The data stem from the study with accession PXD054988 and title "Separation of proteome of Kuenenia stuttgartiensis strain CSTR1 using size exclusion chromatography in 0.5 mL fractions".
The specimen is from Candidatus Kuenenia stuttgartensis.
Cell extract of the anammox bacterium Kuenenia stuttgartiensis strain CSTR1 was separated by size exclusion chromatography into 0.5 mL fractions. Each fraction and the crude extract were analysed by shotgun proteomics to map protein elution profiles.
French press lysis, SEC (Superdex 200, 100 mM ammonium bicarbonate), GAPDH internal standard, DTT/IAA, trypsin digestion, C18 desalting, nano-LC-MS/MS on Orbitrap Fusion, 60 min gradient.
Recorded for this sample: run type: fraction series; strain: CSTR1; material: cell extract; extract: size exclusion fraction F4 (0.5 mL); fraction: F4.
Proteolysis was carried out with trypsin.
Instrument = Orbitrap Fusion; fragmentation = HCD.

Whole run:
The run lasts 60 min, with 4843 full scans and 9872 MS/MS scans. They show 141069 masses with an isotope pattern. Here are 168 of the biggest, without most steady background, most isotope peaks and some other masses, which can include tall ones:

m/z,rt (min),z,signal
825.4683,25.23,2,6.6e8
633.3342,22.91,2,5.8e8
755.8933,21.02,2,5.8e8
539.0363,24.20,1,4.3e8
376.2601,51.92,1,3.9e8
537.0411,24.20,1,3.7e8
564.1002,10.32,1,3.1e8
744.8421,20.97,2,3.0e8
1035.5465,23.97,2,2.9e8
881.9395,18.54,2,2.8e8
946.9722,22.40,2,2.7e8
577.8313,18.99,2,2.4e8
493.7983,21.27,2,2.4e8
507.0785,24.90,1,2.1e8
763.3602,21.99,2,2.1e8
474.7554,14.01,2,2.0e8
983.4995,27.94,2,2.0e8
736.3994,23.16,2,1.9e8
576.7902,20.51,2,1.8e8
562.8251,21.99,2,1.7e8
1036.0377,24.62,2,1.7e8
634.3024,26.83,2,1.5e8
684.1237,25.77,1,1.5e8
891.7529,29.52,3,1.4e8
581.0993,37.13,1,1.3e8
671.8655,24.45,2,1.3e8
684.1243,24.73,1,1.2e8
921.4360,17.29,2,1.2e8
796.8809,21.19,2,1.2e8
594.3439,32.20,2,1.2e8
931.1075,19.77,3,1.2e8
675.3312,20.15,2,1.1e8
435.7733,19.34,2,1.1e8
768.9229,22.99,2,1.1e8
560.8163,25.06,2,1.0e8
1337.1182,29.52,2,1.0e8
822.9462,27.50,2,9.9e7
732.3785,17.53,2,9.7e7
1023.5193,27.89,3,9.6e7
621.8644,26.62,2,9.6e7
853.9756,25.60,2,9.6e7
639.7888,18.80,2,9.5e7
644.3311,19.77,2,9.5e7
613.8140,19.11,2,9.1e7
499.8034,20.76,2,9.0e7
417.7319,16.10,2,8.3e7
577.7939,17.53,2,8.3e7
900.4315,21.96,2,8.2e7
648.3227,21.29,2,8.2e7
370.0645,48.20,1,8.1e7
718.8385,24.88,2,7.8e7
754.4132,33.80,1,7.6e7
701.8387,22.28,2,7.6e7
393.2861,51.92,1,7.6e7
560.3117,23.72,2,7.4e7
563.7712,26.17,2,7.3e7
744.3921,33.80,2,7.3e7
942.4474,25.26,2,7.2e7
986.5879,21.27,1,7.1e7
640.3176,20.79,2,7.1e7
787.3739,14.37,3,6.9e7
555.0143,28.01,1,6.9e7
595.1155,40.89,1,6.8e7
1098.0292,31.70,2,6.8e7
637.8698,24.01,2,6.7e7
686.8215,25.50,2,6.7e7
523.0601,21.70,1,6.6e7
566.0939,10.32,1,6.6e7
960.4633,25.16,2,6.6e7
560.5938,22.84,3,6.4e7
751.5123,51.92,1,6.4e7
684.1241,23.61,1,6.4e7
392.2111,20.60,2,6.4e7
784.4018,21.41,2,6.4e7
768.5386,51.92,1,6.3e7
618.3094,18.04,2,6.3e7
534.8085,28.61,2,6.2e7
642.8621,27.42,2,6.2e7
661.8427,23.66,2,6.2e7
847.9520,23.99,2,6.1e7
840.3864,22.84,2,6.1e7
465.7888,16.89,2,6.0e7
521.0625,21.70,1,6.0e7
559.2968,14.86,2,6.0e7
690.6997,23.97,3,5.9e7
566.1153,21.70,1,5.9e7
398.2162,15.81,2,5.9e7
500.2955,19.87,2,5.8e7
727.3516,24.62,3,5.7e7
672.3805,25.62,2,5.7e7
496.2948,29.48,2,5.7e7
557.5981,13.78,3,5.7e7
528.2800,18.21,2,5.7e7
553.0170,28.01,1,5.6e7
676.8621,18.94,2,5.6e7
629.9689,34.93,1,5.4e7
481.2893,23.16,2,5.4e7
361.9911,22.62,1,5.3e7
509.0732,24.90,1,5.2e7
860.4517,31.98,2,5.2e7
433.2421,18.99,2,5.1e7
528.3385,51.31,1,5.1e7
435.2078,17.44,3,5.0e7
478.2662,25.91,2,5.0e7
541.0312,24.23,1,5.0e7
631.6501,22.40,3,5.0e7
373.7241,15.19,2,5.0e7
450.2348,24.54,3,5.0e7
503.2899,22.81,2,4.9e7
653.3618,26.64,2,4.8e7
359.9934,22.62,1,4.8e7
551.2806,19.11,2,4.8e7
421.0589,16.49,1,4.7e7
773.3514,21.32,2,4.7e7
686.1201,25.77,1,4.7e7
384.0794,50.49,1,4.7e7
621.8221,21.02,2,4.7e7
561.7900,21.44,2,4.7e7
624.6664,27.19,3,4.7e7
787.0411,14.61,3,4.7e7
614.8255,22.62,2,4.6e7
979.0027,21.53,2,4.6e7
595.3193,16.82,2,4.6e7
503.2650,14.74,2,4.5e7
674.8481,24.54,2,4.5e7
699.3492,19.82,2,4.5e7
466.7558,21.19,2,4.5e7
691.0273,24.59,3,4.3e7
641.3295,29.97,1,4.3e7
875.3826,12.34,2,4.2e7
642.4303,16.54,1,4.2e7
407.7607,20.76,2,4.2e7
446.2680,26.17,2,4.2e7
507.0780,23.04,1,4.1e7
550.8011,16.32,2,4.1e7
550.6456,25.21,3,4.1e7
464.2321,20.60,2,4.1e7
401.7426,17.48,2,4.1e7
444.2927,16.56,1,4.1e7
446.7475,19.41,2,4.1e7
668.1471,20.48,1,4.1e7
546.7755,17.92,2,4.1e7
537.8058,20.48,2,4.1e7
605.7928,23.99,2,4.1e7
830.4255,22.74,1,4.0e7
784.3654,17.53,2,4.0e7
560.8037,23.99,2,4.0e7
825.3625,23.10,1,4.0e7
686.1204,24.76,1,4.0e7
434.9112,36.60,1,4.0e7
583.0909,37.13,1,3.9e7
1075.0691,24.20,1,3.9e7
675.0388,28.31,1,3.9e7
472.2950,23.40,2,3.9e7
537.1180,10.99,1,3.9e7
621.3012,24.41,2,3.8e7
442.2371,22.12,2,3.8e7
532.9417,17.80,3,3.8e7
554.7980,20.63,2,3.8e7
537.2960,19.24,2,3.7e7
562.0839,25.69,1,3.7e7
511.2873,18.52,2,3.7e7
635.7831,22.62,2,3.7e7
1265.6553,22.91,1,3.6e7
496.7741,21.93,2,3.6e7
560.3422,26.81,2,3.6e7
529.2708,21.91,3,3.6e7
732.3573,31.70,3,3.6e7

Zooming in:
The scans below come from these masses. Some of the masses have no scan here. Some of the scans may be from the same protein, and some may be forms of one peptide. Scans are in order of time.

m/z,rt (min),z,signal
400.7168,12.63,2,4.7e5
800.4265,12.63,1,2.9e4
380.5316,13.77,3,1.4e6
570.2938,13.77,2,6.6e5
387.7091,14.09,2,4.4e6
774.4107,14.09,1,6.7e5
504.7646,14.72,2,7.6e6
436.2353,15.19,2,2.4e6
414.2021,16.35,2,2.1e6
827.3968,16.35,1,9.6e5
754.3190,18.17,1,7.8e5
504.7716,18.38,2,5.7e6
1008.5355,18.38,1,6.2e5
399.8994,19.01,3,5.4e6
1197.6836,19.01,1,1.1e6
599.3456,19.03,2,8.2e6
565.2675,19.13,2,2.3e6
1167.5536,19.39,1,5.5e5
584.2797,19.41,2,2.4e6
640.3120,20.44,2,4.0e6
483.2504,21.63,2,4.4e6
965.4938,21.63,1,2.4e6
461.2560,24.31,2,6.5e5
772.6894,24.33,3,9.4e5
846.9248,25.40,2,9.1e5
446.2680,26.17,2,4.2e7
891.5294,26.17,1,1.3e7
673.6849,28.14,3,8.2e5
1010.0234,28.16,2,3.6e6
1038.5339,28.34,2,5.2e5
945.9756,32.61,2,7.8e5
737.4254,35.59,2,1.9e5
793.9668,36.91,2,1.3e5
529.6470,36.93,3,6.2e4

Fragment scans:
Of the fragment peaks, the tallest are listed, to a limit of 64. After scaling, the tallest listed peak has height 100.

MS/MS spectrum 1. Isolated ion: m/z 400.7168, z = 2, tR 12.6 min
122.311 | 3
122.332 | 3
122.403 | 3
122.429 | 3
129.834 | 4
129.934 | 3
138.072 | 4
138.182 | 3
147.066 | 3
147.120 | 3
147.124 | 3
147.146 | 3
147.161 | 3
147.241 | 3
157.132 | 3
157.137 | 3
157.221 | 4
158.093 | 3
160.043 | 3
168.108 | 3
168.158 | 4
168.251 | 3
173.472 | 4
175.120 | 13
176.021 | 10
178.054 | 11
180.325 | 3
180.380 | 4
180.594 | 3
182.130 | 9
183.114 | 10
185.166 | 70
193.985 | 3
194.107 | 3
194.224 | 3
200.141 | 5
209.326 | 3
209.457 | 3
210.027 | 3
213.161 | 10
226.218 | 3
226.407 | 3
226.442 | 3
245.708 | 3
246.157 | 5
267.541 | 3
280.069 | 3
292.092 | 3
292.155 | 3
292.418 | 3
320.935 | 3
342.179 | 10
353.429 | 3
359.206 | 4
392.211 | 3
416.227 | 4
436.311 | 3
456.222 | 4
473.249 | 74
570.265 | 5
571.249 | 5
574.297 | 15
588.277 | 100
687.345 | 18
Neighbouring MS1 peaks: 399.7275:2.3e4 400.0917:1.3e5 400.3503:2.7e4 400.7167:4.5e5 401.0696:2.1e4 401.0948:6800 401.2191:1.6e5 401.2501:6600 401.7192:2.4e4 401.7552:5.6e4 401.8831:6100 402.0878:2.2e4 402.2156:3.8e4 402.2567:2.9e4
Likeliest peptide: LVDGGPSR - 99%
Protein: Large ribosomal subunit protein uL22 (rplV, Q1Q152, Kuenenia stuttgartiensis)
Ions assigned: y1 175.120, y3 359.206, y4 416.227, y5 473.249, y6 588.277, y7 687.345, b2 213.161, y1-NH3 158.093, y3-NH3 342.179, y5-NH3 456.222, y6-H2O 570.265, y6-NH3 571.249, a2 185.166

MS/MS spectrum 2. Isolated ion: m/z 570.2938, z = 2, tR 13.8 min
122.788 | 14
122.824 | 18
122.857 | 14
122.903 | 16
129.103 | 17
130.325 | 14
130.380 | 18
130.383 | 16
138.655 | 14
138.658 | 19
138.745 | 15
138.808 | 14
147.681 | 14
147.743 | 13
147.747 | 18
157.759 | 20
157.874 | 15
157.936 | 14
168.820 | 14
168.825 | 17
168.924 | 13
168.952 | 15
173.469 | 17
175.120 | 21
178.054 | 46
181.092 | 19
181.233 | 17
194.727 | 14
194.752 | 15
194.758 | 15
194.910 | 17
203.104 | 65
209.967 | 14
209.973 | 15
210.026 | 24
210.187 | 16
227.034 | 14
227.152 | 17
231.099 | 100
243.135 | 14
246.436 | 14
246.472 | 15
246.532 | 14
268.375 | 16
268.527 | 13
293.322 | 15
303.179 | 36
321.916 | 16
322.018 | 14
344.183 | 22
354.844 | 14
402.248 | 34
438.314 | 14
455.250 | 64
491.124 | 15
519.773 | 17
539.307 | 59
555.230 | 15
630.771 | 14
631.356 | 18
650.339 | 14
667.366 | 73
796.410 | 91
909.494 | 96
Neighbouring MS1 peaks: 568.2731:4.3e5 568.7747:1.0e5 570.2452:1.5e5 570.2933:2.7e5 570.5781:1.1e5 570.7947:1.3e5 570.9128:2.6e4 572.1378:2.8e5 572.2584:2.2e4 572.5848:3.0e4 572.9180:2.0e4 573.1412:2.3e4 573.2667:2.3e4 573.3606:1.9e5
Likeliest peptide: TELEQHVQR - 99%
Protein: Putative membrane protein (KsCSTR_37710, A0A2C9CJ30, Kuenenia stuttgartiensis)
Ions assigned: y1 175.120, y2 303.179, y3 402.248, y4 539.307, y5 667.366, y6 796.410, y7 909.494, y7(2+) 455.250, y8(2+) 519.773, b2 231.099, b3 344.183, y5-NH3 650.339, a2 203.104, int(EL) 243.135

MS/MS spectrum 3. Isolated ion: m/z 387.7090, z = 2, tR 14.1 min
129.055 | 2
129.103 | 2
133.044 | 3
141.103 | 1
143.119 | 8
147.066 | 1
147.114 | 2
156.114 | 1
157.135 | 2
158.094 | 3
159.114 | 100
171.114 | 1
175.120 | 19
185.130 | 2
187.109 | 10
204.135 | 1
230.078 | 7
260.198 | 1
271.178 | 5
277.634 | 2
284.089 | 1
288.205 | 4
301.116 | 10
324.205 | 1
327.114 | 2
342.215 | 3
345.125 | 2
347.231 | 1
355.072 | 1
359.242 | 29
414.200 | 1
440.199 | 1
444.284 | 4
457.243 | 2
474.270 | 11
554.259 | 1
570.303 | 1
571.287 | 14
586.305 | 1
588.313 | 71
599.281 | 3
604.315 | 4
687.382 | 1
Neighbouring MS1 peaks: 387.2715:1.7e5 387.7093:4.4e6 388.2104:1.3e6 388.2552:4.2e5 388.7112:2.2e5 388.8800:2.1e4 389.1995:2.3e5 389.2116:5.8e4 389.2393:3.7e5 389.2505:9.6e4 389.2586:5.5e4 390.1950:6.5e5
Likeliest peptide: SVNDALR - 99%
Protein: Large ribosomal subunit protein uL22 (rplV, Q1Q152, Kuenenia stuttgartiensis)
Ions assigned: y1 175.120, y2 288.205, y3 359.242, y4 474.270, y5 588.313, y6 687.382, b2 187.109, y1-NH3 158.094, y2-NH3 271.178, y3-NH3 342.215, y4-NH3 457.243, y5-H2O 570.303, y5-NH3 571.287, a2 159.114, int(AL-CO) 157.135, int(AL) 185.130, int(ND) 230.078, int(NDA) 301.116, int(NDAL) 414.200

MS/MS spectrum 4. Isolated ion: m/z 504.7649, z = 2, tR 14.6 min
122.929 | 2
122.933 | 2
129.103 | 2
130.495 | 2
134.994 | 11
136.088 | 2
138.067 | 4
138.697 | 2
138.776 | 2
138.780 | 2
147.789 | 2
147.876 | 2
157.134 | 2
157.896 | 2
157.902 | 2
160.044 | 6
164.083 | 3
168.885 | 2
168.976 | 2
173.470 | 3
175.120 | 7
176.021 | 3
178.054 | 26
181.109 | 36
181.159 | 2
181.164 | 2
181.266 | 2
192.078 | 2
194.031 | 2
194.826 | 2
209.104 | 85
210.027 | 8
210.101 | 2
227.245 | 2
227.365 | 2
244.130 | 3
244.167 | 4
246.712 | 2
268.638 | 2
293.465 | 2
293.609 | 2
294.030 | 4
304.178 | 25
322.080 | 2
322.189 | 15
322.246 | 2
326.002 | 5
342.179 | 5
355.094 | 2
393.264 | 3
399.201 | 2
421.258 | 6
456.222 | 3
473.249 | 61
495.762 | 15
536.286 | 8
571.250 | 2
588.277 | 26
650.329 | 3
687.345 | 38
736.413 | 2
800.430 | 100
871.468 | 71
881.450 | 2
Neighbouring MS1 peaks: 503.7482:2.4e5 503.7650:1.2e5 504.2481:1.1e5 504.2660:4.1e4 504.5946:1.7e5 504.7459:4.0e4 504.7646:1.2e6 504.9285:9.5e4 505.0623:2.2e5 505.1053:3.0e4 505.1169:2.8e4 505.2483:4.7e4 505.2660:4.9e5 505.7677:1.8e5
Against scan 1, the neutral mass is about 208.10 Da heavier. The peaks in common include that scan's y1, y5, y6 and y7. Shifted by that mass: scan 1's b2 to 421.258 (b4 here).
Likeliest peptide: HALVDGGPSR - 99%
Protein: Large ribosomal subunit protein uL22 (rplV, Q1Q152, Kuenenia stuttgartiensis)
Ions assigned: y1 175.120, y5 473.249, y6 588.277, y7 687.345, y8 800.430, y9 871.468, b2 209.104, b3 322.189, b4 421.258, b5 536.286, b7 650.329, y3-NH3 342.179, y4-NH3 399.201, y5-NH3 456.222, y6-NH3 571.250, b3-H2O 304.178, a2 181.109, a4 393.264, p-H2O(2+) 495.762

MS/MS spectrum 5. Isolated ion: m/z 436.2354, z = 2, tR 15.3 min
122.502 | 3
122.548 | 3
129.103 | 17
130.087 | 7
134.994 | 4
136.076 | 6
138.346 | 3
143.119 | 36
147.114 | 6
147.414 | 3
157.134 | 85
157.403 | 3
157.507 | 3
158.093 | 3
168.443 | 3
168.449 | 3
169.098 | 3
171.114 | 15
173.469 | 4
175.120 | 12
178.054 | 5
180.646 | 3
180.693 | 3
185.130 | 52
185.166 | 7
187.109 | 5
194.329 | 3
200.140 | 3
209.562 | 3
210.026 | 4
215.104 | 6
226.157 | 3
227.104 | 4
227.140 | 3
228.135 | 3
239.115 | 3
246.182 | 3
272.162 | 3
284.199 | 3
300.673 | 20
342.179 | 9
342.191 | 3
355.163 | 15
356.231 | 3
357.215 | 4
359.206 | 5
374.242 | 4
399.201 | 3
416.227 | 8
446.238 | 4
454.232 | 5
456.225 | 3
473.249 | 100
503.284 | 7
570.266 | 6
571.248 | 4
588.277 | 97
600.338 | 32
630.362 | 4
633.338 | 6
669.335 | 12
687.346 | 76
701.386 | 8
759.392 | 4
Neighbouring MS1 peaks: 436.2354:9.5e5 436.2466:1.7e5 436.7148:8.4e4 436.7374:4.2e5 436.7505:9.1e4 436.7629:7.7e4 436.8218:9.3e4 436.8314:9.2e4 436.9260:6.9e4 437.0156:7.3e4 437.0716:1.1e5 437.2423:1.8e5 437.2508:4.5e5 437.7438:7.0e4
Against scan 1, the neutral mass is about 71.04 Da heavier. The peaks in common include that scan's y1, y3, y4, y5, y6 and y7. Shifted by that mass: scan 1's b2 to 284.199 (b3 here).
Likeliest peptide: ALVDGGPSR - 99%
Protein: Large ribosomal subunit protein uL22 (rplV, Q1Q152, Kuenenia stuttgartiensis)
Ions assigned: y1 175.120, y3 359.206, y4 416.227, y5 473.249, y6 588.277, y7 687.346, b2 185.130, b3 284.199, y1-NH3 158.093, y3-NH3 342.179, y4-NH3 399.201, y5-NH3 456.225, y6-H2O 570.266, y6-NH3 571.248, y7-H2O 669.335, a2 157.134, int(VD-CO) 187.109, int(VD) 215.104

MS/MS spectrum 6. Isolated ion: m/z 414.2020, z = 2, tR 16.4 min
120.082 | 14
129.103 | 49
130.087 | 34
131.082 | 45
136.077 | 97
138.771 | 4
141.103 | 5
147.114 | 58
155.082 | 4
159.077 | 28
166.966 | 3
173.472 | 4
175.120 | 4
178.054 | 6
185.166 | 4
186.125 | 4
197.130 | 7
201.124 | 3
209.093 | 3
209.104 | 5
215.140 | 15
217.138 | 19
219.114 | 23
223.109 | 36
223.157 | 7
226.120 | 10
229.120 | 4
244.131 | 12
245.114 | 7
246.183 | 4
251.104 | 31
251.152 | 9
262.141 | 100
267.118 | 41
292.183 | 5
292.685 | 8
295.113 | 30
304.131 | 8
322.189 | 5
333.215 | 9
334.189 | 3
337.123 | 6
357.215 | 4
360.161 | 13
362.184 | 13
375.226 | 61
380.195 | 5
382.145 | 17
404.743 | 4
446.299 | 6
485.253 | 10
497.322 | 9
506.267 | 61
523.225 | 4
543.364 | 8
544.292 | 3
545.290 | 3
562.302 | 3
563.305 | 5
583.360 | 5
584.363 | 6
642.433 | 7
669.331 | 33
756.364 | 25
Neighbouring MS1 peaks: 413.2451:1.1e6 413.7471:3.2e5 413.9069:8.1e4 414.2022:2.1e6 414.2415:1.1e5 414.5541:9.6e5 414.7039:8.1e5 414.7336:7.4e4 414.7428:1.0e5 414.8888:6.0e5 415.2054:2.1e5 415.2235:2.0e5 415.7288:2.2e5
Likeliest peptide: ASYMIDK - 99%
Protein: Large ribosomal subunit protein uL22 (rplV, Q1Q152, Kuenenia stuttgartiensis)
Ions assigned: y1 147.114, y2 262.141, y3 375.226, y4 506.267, y5 669.331, y6 756.364, b2 159.077, y1-H2O 129.103, y1-NH3 130.087, y2-H2O 244.131, y2-NH3 245.114, y3-H2O 357.215, b3-H2O 304.131, a2 131.082, int(ID-CO) 201.124, int(SY-CO) 223.109, int(ID) 229.120, int(SY) 251.104, int(YM-CO) 267.118, int(YM) 295.113, int(MID) 360.161, int(SYM) 382.145, int(YMID) 523.225, immonium Y 136.077

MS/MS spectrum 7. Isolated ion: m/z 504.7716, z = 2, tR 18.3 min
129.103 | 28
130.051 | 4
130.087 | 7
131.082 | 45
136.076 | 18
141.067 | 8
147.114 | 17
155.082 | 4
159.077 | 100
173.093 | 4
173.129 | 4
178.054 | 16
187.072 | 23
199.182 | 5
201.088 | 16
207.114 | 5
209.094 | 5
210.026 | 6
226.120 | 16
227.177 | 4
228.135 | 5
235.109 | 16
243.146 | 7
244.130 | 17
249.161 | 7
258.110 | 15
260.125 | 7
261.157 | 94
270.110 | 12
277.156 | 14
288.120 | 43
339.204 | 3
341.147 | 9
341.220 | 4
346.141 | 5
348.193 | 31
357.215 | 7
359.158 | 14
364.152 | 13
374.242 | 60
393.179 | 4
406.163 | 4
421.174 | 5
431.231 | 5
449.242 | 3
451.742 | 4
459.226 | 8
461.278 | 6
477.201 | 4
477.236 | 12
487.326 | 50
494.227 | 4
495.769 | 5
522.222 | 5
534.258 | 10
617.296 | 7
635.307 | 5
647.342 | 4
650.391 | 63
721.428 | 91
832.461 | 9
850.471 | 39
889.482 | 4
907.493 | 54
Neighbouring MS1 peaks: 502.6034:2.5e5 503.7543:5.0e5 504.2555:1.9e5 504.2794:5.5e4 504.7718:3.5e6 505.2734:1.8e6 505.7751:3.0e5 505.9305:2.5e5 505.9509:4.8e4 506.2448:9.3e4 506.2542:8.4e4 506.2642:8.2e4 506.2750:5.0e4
Likeliest peptide: TGEAYLINK - 99%
Protein: Putative membrane protein (KsCSTR_37710, A0A2C9CJ30, Kuenenia stuttgartiensis)
Ions assigned: y1 147.114, y2 261.157, y3 374.242, y4 487.326, y5 650.391, y6 721.428, y7 850.471, y8 907.493, b2 159.077, b3 288.120, b4 359.158, b5 522.222, b6 635.307, y1-H2O 129.103, y1-NH3 130.087, y2-H2O 243.146, y2-NH3 244.130, y3-NH3 357.215, y7-H2O 832.461, y8-H2O 889.482, b2-H2O 141.067, b3-H2O 270.110, b4-H2O 341.147, b6-H2O 617.296, a2 131.082, a3 260.125, a5 494.227, p-H2O(2+) 495.769, int(EA-CO) 173.093, int(GE) 187.072, int(LI-CO) 199.182, int(EA) 201.088, int(AY-CO) 207.114, int(LI) 227.177, int(IN) 228.135, int(AY) 235.109, int(YL-CO) 249.161, int(GEA) 258.110, int(YL) 277.156, int(LIN) 341.220, int(EAY-H2O) 346.141, int(AYL) 348.193, int(EAY) 364.152, int(GEAY) 421.174, int(AYLI) 461.278, int(EAYL) 477.236, immonium Y 136.076

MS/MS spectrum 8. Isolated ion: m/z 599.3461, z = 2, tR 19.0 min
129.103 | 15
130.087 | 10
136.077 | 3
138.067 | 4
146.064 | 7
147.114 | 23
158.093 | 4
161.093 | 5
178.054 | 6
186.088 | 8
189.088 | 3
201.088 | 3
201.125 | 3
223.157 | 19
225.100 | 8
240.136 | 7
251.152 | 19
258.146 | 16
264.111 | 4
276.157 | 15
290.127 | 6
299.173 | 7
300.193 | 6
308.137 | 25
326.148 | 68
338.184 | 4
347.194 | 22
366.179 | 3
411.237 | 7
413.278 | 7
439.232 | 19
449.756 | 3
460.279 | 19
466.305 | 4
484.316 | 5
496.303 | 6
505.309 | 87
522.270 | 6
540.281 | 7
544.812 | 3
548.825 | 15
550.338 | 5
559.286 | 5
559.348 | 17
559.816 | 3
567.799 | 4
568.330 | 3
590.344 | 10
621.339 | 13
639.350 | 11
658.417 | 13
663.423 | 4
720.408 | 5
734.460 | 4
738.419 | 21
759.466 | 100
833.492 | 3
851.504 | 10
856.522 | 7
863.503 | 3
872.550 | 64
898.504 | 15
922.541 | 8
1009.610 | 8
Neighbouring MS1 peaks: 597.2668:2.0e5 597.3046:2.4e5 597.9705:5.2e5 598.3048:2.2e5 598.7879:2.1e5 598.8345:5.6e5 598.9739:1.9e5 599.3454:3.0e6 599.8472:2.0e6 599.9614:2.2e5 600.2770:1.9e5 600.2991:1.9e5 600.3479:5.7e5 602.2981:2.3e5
Likeliest peptide: TSHITVVLAEK - 99%
Protein: Large ribosomal subunit protein uL22 (rplV, Q1Q152, Kuenenia stuttgartiensis)
Ions assigned: y1 147.114, y2 276.157, y3 347.194, y4 460.279, y5 559.348, y6 658.417, y7 759.466, y8 872.550, y9 1009.610, y9(2+) 505.309, y10(2+) 548.825, b2 189.088, b3 326.148, b4 439.232, b5 540.281, b6 639.350, b7 738.419, b8 851.504, b9 922.541, y1-H2O 129.103, y1-NH3 130.087, y2-H2O 258.146, y9-H2O(2+) 496.303, b3-H2O 308.137, b5-H2O 522.270, b6-H2O 621.339, b7-H2O 720.408, b8-H2O 833.492, a2 161.093, a4 411.237, p-H2O(2+) 590.344, int(AE) 201.088, int(TV) 201.125, int(HI-CO) 223.157, int(SH) 225.100, int(HI) 251.152, int(TVV) 300.193, int(SHI) 338.184, int(ITVV) 413.278

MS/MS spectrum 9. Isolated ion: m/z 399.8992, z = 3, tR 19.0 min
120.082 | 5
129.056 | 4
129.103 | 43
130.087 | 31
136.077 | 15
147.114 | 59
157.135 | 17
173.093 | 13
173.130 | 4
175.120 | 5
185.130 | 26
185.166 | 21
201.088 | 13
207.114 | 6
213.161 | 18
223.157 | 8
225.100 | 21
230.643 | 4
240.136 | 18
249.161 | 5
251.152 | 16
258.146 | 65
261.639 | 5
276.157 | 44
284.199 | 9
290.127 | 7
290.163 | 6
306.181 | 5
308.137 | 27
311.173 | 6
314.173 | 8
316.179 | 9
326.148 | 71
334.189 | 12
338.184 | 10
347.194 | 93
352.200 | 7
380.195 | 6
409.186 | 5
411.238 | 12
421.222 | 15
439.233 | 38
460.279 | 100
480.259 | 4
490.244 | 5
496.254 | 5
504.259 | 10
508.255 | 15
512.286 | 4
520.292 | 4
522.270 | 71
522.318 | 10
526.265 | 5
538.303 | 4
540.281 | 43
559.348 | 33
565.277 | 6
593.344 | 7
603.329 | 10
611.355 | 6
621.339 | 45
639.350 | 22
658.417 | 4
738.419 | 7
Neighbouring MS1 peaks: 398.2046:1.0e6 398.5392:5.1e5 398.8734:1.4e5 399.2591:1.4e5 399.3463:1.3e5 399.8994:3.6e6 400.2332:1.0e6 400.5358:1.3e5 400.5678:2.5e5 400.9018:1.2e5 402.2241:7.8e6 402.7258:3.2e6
The same neutral mass as scan 8, at another charge and at about the same time. Recurring here: that scan's b6, b7, y1, y2, y3, y4, y5 and y6.
Likeliest peptide: TSHITVVLAEK - 99%
Protein: Large ribosomal subunit protein uL22 (rplV, Q1Q152, Kuenenia stuttgartiensis)
Ions assigned: y1 147.114, y2 276.157, y3 347.194, y4 460.279, y4(2+) 230.643, y5 559.348, y6 658.417, b3 326.148, b4 439.233, b5 540.281, b6 639.350, b7 738.419, y1-H2O 129.103, y1-NH3 130.087, y2-H2O 258.146, b3-H2O 308.137, b4-H2O 421.222, b5-H2O 522.270, b5-H2O(2+) 261.639, b6-H2O 621.339, b6-H2O(2+) 311.173, a4 411.238, a5 512.286, a6 611.355, int(LA-CO) 157.135, int(AE-CO) 173.093, int(LA) 185.130, int(VL-CO) 185.166, int(AE) 201.088, int(VL) 213.161, int(HI-CO) 223.157, int(SH) 225.100, int(HI) 251.152, int(VLA) 284.199, int(LAE) 314.173, int(HIT-H2O) 334.189, int(SHI) 338.184, int(HIT) 352.200

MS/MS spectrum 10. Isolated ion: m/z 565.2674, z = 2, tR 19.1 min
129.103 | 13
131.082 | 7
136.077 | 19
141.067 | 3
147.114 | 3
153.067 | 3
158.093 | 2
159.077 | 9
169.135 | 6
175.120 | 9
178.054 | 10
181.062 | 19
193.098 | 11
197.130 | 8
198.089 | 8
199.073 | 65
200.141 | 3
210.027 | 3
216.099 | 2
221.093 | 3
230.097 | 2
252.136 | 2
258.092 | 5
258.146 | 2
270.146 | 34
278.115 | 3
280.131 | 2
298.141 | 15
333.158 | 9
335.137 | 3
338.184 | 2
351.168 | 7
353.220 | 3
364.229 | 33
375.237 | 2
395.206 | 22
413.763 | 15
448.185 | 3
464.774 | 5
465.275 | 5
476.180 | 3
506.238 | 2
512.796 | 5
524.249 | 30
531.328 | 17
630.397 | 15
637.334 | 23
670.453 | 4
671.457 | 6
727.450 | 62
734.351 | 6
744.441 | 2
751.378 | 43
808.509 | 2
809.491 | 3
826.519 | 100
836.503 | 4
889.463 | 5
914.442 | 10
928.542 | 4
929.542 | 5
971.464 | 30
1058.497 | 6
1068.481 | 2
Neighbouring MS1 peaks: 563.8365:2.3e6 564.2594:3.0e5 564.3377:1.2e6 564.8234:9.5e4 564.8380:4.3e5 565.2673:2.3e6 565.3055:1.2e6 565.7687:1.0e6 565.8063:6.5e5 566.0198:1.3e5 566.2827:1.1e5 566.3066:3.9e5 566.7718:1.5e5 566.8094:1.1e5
Likeliest peptide: ASGYNLEGYR - 99%
Protein: Putative membrane protein (KsCSTR_37710, A0A2C9CJ30, Kuenenia stuttgartiensis)
Ions assigned: y1 175.120, y2 338.184, y3 395.206, y4 524.249, y5 637.334, y6 751.378, y7 914.442, y8 971.464, y9 1058.497, b2 159.077, b3 216.099, y1-NH3 158.093, y4-H2O 506.238, y6-NH3 734.351, b2-H2O 141.067, b3-H2O 198.089, b5-NH3 476.180, a2 131.082, int(GYN) 335.137, immonium Y 136.077

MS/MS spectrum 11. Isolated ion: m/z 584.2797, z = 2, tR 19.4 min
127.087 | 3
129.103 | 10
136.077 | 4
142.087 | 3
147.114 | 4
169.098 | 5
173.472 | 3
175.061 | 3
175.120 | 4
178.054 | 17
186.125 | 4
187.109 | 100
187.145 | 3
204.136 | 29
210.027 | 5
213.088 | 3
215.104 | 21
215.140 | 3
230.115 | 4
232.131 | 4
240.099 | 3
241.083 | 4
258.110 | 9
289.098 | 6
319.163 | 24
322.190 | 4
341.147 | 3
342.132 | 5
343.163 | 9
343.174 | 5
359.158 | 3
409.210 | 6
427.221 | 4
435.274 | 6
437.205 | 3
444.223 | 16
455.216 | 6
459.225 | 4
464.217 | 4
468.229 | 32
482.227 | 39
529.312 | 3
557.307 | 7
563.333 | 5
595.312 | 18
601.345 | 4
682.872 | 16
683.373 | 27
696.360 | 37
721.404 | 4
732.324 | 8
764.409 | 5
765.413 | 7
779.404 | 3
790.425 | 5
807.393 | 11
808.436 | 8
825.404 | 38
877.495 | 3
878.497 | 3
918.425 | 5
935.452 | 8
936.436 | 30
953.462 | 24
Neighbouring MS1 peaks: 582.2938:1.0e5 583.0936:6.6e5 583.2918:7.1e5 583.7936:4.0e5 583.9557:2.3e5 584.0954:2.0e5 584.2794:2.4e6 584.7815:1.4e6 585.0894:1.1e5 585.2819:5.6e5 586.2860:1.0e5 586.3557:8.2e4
Likeliest peptide: DVQETLYDGK - 99%
Protein: Putative membrane protein (KsCSTR_37710, A0A2C9CJ30, Kuenenia stuttgartiensis)
Ions assigned: y1 147.114, y2 204.136, y3 319.163, y4 482.227, y5 595.312, y6 696.360, y7 825.404, y8 953.462, b2 215.104, b3 343.163, y1-H2O 129.103, y2-H2O 186.125, y4-H2O 464.217, y7-H2O 807.393, y8-H2O 935.452, y8-NH3 936.436, y8-H2O(2+) 468.229, a2 187.109, int(TL-CO) 187.145, int(TL) 215.140, int(QE-CO) 230.115, int(QE-H2O) 240.099, int(QE) 258.110, int(QET-H2O) 341.147, int(QET) 359.158, immonium Y 136.077

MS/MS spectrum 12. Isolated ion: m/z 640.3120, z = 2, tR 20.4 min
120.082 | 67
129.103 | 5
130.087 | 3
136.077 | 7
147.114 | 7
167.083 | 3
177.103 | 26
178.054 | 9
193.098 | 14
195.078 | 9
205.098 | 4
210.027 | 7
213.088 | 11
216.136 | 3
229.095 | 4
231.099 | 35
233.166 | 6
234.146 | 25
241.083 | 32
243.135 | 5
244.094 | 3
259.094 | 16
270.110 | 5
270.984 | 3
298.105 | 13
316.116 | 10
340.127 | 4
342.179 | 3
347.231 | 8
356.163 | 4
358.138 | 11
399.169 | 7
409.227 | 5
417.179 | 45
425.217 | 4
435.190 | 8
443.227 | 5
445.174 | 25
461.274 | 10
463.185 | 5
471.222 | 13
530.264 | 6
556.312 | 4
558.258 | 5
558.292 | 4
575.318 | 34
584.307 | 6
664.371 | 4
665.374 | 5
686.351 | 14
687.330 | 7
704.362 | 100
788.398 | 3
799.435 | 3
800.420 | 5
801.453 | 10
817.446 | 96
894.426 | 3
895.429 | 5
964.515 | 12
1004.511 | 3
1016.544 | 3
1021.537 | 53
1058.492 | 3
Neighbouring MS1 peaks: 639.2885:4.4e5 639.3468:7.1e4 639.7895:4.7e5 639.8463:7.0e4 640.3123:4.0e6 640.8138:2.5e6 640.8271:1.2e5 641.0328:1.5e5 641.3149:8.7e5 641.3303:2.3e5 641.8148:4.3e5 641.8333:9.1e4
Likeliest peptide: EEGFIENNISK - 99%
Protein: Putative membrane protein (KsCSTR_37710, A0A2C9CJ30, Kuenenia stuttgartiensis)
Ions assigned: y1 147.114, y2 234.146, y3 347.231, y4 461.274, y5 575.318, y6 704.362, y7 817.446, y7(2+) 409.227, y8 964.515, y9 1021.537, b2 259.094, b3 316.116, b4 463.185, y1-H2O 129.103, y1-NH3 130.087, y2-H2O 216.136, y5-NH3 558.292, y6-H2O 686.351, y6-NH3 687.330, y7-H2O 799.435, y7-NH3 800.420, y9-NH3 1004.511, b2-H2O 241.083, b3-H2O 298.105, b4-H2O 445.174, b5-H2O 558.258, a2 231.099, a4 435.190, int(GF-CO) 177.103, int(GF) 205.098, int(NN) 229.095, int(IE) 243.135, int(EN) 244.094, int(ENN-H2O) 340.127, int(NNI) 342.179, int(ENN) 358.138, int(IENN) 471.222, immonium F 120.082

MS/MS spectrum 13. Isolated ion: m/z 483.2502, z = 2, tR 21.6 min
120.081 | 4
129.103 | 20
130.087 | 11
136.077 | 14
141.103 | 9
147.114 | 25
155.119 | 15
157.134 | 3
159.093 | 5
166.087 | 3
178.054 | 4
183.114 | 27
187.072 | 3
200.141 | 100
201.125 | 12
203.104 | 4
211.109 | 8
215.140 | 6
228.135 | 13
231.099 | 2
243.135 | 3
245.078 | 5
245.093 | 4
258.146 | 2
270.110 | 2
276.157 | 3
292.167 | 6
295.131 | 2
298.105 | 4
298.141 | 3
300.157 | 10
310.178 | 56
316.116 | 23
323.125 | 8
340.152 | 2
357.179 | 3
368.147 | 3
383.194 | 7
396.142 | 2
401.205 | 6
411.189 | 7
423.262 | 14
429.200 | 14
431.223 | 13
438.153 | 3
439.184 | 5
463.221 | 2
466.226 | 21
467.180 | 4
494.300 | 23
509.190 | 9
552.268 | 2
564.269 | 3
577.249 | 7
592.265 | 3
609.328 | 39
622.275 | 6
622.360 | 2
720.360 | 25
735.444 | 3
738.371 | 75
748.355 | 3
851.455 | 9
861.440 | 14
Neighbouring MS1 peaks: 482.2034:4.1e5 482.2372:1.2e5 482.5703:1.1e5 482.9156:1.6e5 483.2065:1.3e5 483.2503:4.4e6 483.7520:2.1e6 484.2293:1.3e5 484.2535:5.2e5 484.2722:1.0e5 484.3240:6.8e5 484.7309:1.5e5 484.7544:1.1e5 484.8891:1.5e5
Likeliest peptide: NLEDALYK - 99%
Protein: Putative membrane protein (KsCSTR_37710, A0A2C9CJ30, Kuenenia stuttgartiensis)
Ions assigned: y1 147.114, y2 310.178, y3 423.262, y4 494.300, y5 609.328, y6 738.371, y7 851.455, b2 228.135, b3 357.179, y1-H2O 129.103, y1-NH3 130.087, y2-H2O 292.167, y6-H2O 720.360, b2-NH3 211.109, b3-NH3 340.152, a2 200.141, int(DA) 187.072, int(LE-CO) 215.140, int(LE) 243.135, int(ED) 245.078, int(EDA-H2O) 298.105, int(DAL) 300.157, int(EDA) 316.116, int(LEDA) 429.200, int(DALY) 463.221, immonium Y 136.077

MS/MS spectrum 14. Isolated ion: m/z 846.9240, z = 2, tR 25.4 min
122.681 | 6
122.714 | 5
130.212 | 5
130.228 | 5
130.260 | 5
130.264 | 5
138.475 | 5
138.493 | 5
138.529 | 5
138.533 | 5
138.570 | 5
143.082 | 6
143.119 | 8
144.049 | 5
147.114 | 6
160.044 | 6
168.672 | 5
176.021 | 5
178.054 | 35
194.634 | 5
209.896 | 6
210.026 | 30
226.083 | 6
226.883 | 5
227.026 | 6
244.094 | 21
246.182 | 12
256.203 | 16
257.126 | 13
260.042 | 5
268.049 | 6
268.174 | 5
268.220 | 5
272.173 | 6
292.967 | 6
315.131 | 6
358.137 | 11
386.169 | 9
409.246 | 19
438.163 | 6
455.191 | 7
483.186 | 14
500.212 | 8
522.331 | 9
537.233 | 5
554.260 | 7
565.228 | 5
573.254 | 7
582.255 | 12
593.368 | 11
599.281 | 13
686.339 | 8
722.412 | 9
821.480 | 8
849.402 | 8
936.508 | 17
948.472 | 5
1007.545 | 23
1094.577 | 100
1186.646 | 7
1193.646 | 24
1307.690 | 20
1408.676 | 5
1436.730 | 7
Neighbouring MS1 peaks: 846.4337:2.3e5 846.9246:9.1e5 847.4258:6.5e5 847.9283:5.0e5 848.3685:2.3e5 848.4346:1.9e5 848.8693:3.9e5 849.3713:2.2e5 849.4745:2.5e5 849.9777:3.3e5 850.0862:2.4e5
Likeliest peptide: AANENVSADVEALYVK - 99%
Protein: Large ribosomal subunit protein uL22 (rplV, Q1Q152, Kuenenia stuttgartiensis)
Ions assigned: y1 147.114, y2 246.182, y3 409.246, y4 522.331, y5 593.368, y6 722.412, y7 821.480, y8 936.508, y9 1007.545, y10 1094.577, y11 1193.646, y12 1307.690, y13 1436.730, b2 143.082, b3 257.126, b4 386.169, b5 500.212, b6 599.281, b5-NH3 483.186, b6-NH3 582.255, int(NE-H2O) 226.083, int(NE) 244.094, int(ANE) 315.131, int(NEN) 358.137

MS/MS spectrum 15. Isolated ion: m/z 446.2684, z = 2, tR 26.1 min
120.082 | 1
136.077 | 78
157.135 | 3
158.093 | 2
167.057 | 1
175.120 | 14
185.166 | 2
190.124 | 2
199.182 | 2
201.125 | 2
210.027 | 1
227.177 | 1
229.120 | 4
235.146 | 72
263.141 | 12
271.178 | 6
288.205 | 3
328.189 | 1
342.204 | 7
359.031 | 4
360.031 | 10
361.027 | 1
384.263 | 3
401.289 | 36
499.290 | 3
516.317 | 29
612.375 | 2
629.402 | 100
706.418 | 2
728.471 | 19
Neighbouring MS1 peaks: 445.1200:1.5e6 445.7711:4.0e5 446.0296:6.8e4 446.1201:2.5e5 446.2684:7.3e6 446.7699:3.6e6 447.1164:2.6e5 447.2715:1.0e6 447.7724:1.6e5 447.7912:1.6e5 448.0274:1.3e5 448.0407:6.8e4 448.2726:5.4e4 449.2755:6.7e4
Likeliest peptide: YVIDLIR - 99%
Protein: Large ribosomal subunit protein uL22 (rplV, Q1Q152, Kuenenia stuttgartiensis)
Ions assigned: y1 175.120, y2 288.205, y3 401.289, y4 516.317, y5 629.402, y6 728.471, b2 263.141, y1-NH3 158.093, y2-NH3 271.178, y3-NH3 384.263, y4-NH3 499.290, y5-NH3 612.375, a2 235.146, int(LI-CO) 199.182, int(ID-CO) 201.125, int(LI) 227.177, int(ID) 229.120, int(VID) 328.189, int(IDL) 342.204, immonium Y 136.077

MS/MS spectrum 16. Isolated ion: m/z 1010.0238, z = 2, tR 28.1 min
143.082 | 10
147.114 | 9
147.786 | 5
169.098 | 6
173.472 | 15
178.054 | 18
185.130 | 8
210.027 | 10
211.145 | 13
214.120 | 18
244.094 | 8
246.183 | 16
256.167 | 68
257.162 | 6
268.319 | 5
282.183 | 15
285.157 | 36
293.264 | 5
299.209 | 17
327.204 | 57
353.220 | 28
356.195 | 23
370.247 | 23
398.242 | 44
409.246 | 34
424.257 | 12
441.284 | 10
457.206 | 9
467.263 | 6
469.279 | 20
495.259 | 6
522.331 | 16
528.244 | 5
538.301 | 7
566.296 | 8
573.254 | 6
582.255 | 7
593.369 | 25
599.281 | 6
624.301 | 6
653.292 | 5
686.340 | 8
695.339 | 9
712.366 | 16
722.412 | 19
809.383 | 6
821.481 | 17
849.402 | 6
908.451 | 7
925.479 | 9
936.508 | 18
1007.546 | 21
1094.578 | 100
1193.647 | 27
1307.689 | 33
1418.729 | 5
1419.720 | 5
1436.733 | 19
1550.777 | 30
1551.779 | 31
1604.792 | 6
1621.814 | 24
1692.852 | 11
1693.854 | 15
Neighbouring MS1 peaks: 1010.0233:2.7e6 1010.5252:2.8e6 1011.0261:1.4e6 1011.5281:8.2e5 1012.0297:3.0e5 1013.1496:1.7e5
Relative to scan 14, the neutral mass is about 326.20 Da heavier. Shared peaks include scan 14's y6, y7, y8, y9, y10, y11, y12 and y13. Shifted by that mass: scan 14's b4 to 712.366 (b8 here), b6 to 925.479 (b10 here).
Likeliest peptide: AALAAANENVSADVEALYVK - 99%
Protein: Large ribosomal subunit protein uL22 (rplV, Q1Q152, Kuenenia stuttgartiensis)
Ions assigned: y1 147.114, y2 246.183, y3 409.246, y4 522.331, y5 593.369, y6 722.412, y7 821.481, y8 936.508, y9 1007.546, y10 1094.578, y11 1193.647, y12 1307.689, y13 1436.733, y14 1550.777, y15 1621.814, y16 1692.852, b2 143.082, b3 256.167, b4 327.204, b5 398.242, b6 469.279, b8 712.366, b10 925.479, y13-H2O 1418.729, y13-NH3 1419.720, y15-NH3 1604.792, b7-NH3 566.296, b8-NH3 695.339, b9-NH3 809.383, b10-NH3 908.451, a4 299.209, a5 370.247, a6 441.284, int(AL) 185.130, int(NV) 214.120, int(NE) 244.094, int(NENV) 457.206, y14+i 1551.779, y16+i 1693.854

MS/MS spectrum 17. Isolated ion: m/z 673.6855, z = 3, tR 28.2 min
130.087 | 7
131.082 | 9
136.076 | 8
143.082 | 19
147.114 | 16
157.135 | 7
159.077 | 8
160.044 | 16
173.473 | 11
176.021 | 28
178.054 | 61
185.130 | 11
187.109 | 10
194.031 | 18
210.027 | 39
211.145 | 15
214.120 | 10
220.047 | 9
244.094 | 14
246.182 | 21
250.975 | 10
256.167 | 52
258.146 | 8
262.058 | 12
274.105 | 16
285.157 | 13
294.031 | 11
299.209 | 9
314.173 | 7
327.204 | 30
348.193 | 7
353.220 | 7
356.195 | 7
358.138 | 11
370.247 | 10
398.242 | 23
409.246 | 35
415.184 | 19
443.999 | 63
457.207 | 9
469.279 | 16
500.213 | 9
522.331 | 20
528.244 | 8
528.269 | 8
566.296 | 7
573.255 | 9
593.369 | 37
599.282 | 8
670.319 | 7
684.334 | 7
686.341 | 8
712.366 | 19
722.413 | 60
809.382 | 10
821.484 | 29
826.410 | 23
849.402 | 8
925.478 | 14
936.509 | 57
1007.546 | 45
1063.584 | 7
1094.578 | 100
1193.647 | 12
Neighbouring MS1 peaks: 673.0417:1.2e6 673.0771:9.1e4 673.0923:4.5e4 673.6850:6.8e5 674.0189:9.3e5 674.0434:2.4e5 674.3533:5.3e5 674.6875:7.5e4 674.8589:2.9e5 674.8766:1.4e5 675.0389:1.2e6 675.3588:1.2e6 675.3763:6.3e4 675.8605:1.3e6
Same neutral mass as scan 16, at another charge and at about the same time. Recurring here: scan 16's y4, y5, y6, y7, y8, y9, y10 and y11.
Likeliest peptide: AALAAANENVSADVEALYVK - 99%
Protein: Large ribosomal subunit protein uL22 (rplV, Q1Q152, Kuenenia stuttgartiensis)
Ions assigned: y1 147.114, y2 246.182, y3 409.246, y4 522.331, y5 593.369, y6 722.413, y7 821.484, y8 936.509, y9 1007.546, y10 1094.578, y11 1193.647, b2 143.082, b3 256.167, b4 327.204, b5 398.242, b6 469.279, b8 712.366, b9 826.410, b10 925.478, y1-NH3 130.087, b7-NH3 566.296, b9-NH3 809.382, a4 299.209, a5 370.247, int(SA-CO) 131.082, int(AL-CO) 157.135, int(SA) 159.077, int(AL) 185.130, int(VS) 187.109, int(NV) 214.120, int(NE) 244.094, int(VSA) 258.146, int(SAD) 274.105, int(EAL) 314.173, int(ALY) 348.193, int(NEN) 358.138, int(ADVE) 415.184, int(NENV) 457.207, immonium Y 136.076

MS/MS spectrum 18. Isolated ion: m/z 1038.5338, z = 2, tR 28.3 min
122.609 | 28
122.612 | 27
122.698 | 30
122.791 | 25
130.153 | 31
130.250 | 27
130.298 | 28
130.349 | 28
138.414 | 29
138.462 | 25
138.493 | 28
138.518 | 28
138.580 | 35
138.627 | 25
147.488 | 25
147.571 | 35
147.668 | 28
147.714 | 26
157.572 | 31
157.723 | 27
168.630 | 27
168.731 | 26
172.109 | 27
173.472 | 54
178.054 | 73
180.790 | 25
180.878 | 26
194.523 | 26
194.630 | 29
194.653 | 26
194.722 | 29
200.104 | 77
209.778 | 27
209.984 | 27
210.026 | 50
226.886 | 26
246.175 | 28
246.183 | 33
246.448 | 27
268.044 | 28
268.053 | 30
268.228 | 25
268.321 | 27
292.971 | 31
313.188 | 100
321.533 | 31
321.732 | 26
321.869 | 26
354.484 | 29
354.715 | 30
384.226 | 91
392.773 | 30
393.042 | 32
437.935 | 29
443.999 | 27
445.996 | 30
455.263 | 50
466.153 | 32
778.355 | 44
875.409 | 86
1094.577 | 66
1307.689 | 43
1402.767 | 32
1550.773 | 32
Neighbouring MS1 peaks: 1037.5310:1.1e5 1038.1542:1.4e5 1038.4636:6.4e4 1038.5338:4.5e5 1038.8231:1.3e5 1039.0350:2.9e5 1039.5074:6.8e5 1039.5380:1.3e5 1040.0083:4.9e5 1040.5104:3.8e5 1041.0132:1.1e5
Likeliest peptide: [Carbamidomethyl]-AALAAANENVSADVEALYVK - 40%; else another sequence or form - 60%
Protein: Large ribosomal subunit protein uL22 (rplV, Q1Q152, Kuenenia stuttgartiensis), if the peptide is right
Ions assigned: y2 246.183, y10 1094.577, y12 1307.689, y14 1550.773, b2 200.104, b3 313.188, b4 384.226, b5 455.263, a2 172.109

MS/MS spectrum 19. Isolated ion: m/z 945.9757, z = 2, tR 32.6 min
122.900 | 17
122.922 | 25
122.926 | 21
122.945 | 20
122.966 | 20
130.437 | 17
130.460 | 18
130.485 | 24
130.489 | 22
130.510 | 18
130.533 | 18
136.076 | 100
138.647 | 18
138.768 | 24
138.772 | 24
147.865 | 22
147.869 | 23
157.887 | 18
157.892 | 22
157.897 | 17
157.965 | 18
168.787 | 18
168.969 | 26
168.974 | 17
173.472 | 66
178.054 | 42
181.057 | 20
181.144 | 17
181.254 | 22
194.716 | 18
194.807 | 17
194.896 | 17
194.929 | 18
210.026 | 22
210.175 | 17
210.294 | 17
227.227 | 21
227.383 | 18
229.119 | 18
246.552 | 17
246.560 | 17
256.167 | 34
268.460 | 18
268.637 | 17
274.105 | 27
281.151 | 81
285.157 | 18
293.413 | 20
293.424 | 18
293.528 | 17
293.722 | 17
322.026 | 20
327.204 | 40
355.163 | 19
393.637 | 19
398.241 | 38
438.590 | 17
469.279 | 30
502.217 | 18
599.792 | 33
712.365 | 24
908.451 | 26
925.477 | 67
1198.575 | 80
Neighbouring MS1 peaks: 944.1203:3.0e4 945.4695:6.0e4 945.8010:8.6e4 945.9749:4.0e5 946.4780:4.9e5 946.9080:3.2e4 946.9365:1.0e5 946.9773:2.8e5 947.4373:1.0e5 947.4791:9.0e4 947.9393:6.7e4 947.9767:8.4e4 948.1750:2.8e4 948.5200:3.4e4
Relative to scan 16, this peptide measures about 128.10 Da lighter. Shared peaks include that scan's b3, b4, b5, b6, b8 and b10. Moved by the same mass: that scan's y3 to 281.151 (y2 here).
Likeliest peptide: AALAAANENVSADVEALYV - 90%
Protein: Large ribosomal subunit protein uL22 (rplV, Q1Q152, Kuenenia stuttgartiensis)
Ions assigned: y2 281.151, b3 256.167, b4 327.204, b5 398.241, b6 469.279, b8 712.365, b10 925.477, b13 1198.575, b10-NH3 908.451, int(SAD) 274.105, immonium Y 136.076

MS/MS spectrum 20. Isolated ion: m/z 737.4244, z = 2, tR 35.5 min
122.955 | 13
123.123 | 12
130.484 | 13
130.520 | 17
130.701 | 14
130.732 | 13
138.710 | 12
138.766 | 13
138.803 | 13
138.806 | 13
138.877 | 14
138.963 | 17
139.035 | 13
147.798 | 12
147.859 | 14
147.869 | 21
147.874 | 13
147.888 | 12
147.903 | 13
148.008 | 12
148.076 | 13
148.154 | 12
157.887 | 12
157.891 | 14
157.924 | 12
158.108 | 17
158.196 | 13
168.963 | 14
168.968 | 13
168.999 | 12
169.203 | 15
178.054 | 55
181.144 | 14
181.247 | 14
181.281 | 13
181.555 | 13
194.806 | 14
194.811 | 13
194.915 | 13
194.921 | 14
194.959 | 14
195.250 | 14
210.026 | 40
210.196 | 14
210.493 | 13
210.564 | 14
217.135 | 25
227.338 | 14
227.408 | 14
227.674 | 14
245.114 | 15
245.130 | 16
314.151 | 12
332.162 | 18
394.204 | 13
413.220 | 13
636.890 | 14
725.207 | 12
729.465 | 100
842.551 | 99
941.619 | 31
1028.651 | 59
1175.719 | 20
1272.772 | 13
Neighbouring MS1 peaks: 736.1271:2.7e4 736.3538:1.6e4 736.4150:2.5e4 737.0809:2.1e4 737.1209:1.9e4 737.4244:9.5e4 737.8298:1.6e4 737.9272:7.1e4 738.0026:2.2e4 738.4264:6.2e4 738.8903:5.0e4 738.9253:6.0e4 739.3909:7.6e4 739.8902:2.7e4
Likeliest peptide: SNPFSVLGSIAILR - 90%
Protein: Putative membrane protein (KsCSTR_37710, A0A2C9CJ30, Kuenenia stuttgartiensis)
Ions assigned: y7 729.465, y8 842.551, y9 941.619, y10 1028.651, y11 1175.719, y12 1272.772, y12(2+) 636.890, int(PFS-H2O) 314.151, int(PFS) 332.162

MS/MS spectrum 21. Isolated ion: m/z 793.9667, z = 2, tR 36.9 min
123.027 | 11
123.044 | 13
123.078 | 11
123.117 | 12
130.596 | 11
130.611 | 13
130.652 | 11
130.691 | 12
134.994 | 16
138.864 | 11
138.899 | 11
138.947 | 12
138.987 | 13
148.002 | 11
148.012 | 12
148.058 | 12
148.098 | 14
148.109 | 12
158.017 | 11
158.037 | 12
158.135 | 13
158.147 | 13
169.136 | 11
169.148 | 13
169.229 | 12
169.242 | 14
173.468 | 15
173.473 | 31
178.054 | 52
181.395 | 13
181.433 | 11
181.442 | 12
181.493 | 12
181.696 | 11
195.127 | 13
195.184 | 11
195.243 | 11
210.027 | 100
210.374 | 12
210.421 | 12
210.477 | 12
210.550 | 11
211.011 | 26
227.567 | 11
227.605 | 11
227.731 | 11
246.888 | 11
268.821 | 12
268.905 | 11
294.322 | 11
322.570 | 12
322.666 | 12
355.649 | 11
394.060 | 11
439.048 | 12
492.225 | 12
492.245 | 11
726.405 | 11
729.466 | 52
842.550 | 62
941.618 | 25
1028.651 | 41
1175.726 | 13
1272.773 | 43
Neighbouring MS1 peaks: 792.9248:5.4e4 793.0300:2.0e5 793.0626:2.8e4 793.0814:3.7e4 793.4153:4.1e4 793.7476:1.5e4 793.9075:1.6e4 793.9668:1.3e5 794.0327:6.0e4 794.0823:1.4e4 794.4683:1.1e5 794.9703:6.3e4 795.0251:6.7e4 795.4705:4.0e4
Against scan 20, the neutral mass is about 113.08 Da heavier. Shared peaks include that scan's y7, y8, y9, y10, y11 and y12.
Likeliest peptide: ISNPFSVLGSIAILR - 90%
Protein: Putative membrane protein (KsCSTR_37710, A0A2C9CJ30, Kuenenia stuttgartiensis)
Ions assigned: y7 729.466, y8 842.550, y9 941.618, y10 1028.651, y11 1175.726, y12 1272.773

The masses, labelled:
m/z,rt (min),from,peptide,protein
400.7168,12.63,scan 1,LVDGGPSR,rplV
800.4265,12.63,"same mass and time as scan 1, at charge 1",LVDGGPSR,rplV
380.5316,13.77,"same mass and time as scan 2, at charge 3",TELEQHVQR,Putative membrane protein (A0A2C9CJ30)
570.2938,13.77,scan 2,TELEQHVQR,Putative membrane protein (A0A2C9CJ30)
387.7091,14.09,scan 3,SVNDALR,rplV
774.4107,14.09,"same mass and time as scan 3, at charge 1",SVNDALR,rplV
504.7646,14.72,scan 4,HALVDGGPSR,rplV
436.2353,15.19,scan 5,ALVDGGPSR,rplV
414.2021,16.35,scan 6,ASYMIDK,rplV
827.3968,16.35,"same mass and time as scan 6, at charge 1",ASYMIDK,rplV
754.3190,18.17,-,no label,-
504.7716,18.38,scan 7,TGEAYLINK,Putative membrane protein (A0A2C9CJ30)
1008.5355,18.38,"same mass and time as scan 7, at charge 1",TGEAYLINK,Putative membrane protein (A0A2C9CJ30)
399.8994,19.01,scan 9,TSHITVVLAEK,rplV
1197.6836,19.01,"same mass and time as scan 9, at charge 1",TSHITVVLAEK,rplV
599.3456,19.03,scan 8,TSHITVVLAEK,rplV
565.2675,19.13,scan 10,ASGYNLEGYR,Putative membrane protein (A0A2C9CJ30)
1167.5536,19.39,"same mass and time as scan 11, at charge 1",DVQETLYDGK,Putative membrane protein (A0A2C9CJ30)
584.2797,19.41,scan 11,DVQETLYDGK,Putative membrane protein (A0A2C9CJ30)
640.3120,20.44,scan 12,EEGFIENNISK,Putative membrane protein (A0A2C9CJ30)
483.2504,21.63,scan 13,NLEDALYK,Putative membrane protein (A0A2C9CJ30)
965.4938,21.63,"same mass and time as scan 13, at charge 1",NLEDALYK,Putative membrane protein (A0A2C9CJ30)
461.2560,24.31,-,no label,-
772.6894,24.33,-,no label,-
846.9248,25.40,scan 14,AANENVSADVEALYVK,rplV
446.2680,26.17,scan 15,YVIDLIR,rplV
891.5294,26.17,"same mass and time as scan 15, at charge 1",YVIDLIR,rplV
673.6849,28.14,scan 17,AALAAANENVSADVEALYVK,rplV
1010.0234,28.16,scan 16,AALAAANENVSADVEALYVK,rplV
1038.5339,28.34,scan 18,[Carbamidomethyl]-AALAAANENVSADVEALYVK (only a guess),"rplV, if the peptide is right"
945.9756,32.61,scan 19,AALAAANENVSADVEALYV,rplV
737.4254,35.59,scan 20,SNPFSVLGSIAILR,Putative membrane protein (A0A2C9CJ30)
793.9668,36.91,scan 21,ISNPFSVLGSIAILR,Putative membrane protein (A0A2C9CJ30)
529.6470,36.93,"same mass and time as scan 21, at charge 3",ISNPFSVLGSIAILR,Putative membrane protein (A0A2C9CJ30)

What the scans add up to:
- Scans 1, 3, 4, 5, 6, 8, 9, 14, 15, 16, 17 and 19: 10 peptides of Large ribosomal subunit protein uL22 (rplV, Q1Q152, Kuenenia stuttgartiensis). These scans cover residues 19-25, 28-34, 43-49, 53-82 and 100-110 of its 113 residues. Scan 18 may belong here too.
- Scans 2, 7, 10, 11, 12, 13, 20 and 21: 8 peptides of Putative membrane protein (KsCSTR_37710, A0A2C9CJ30, Kuenenia stuttgartiensis). These scans cover residues 37-53, 151-160, 220-228, 276-285 and 399-424 of its 454 residues.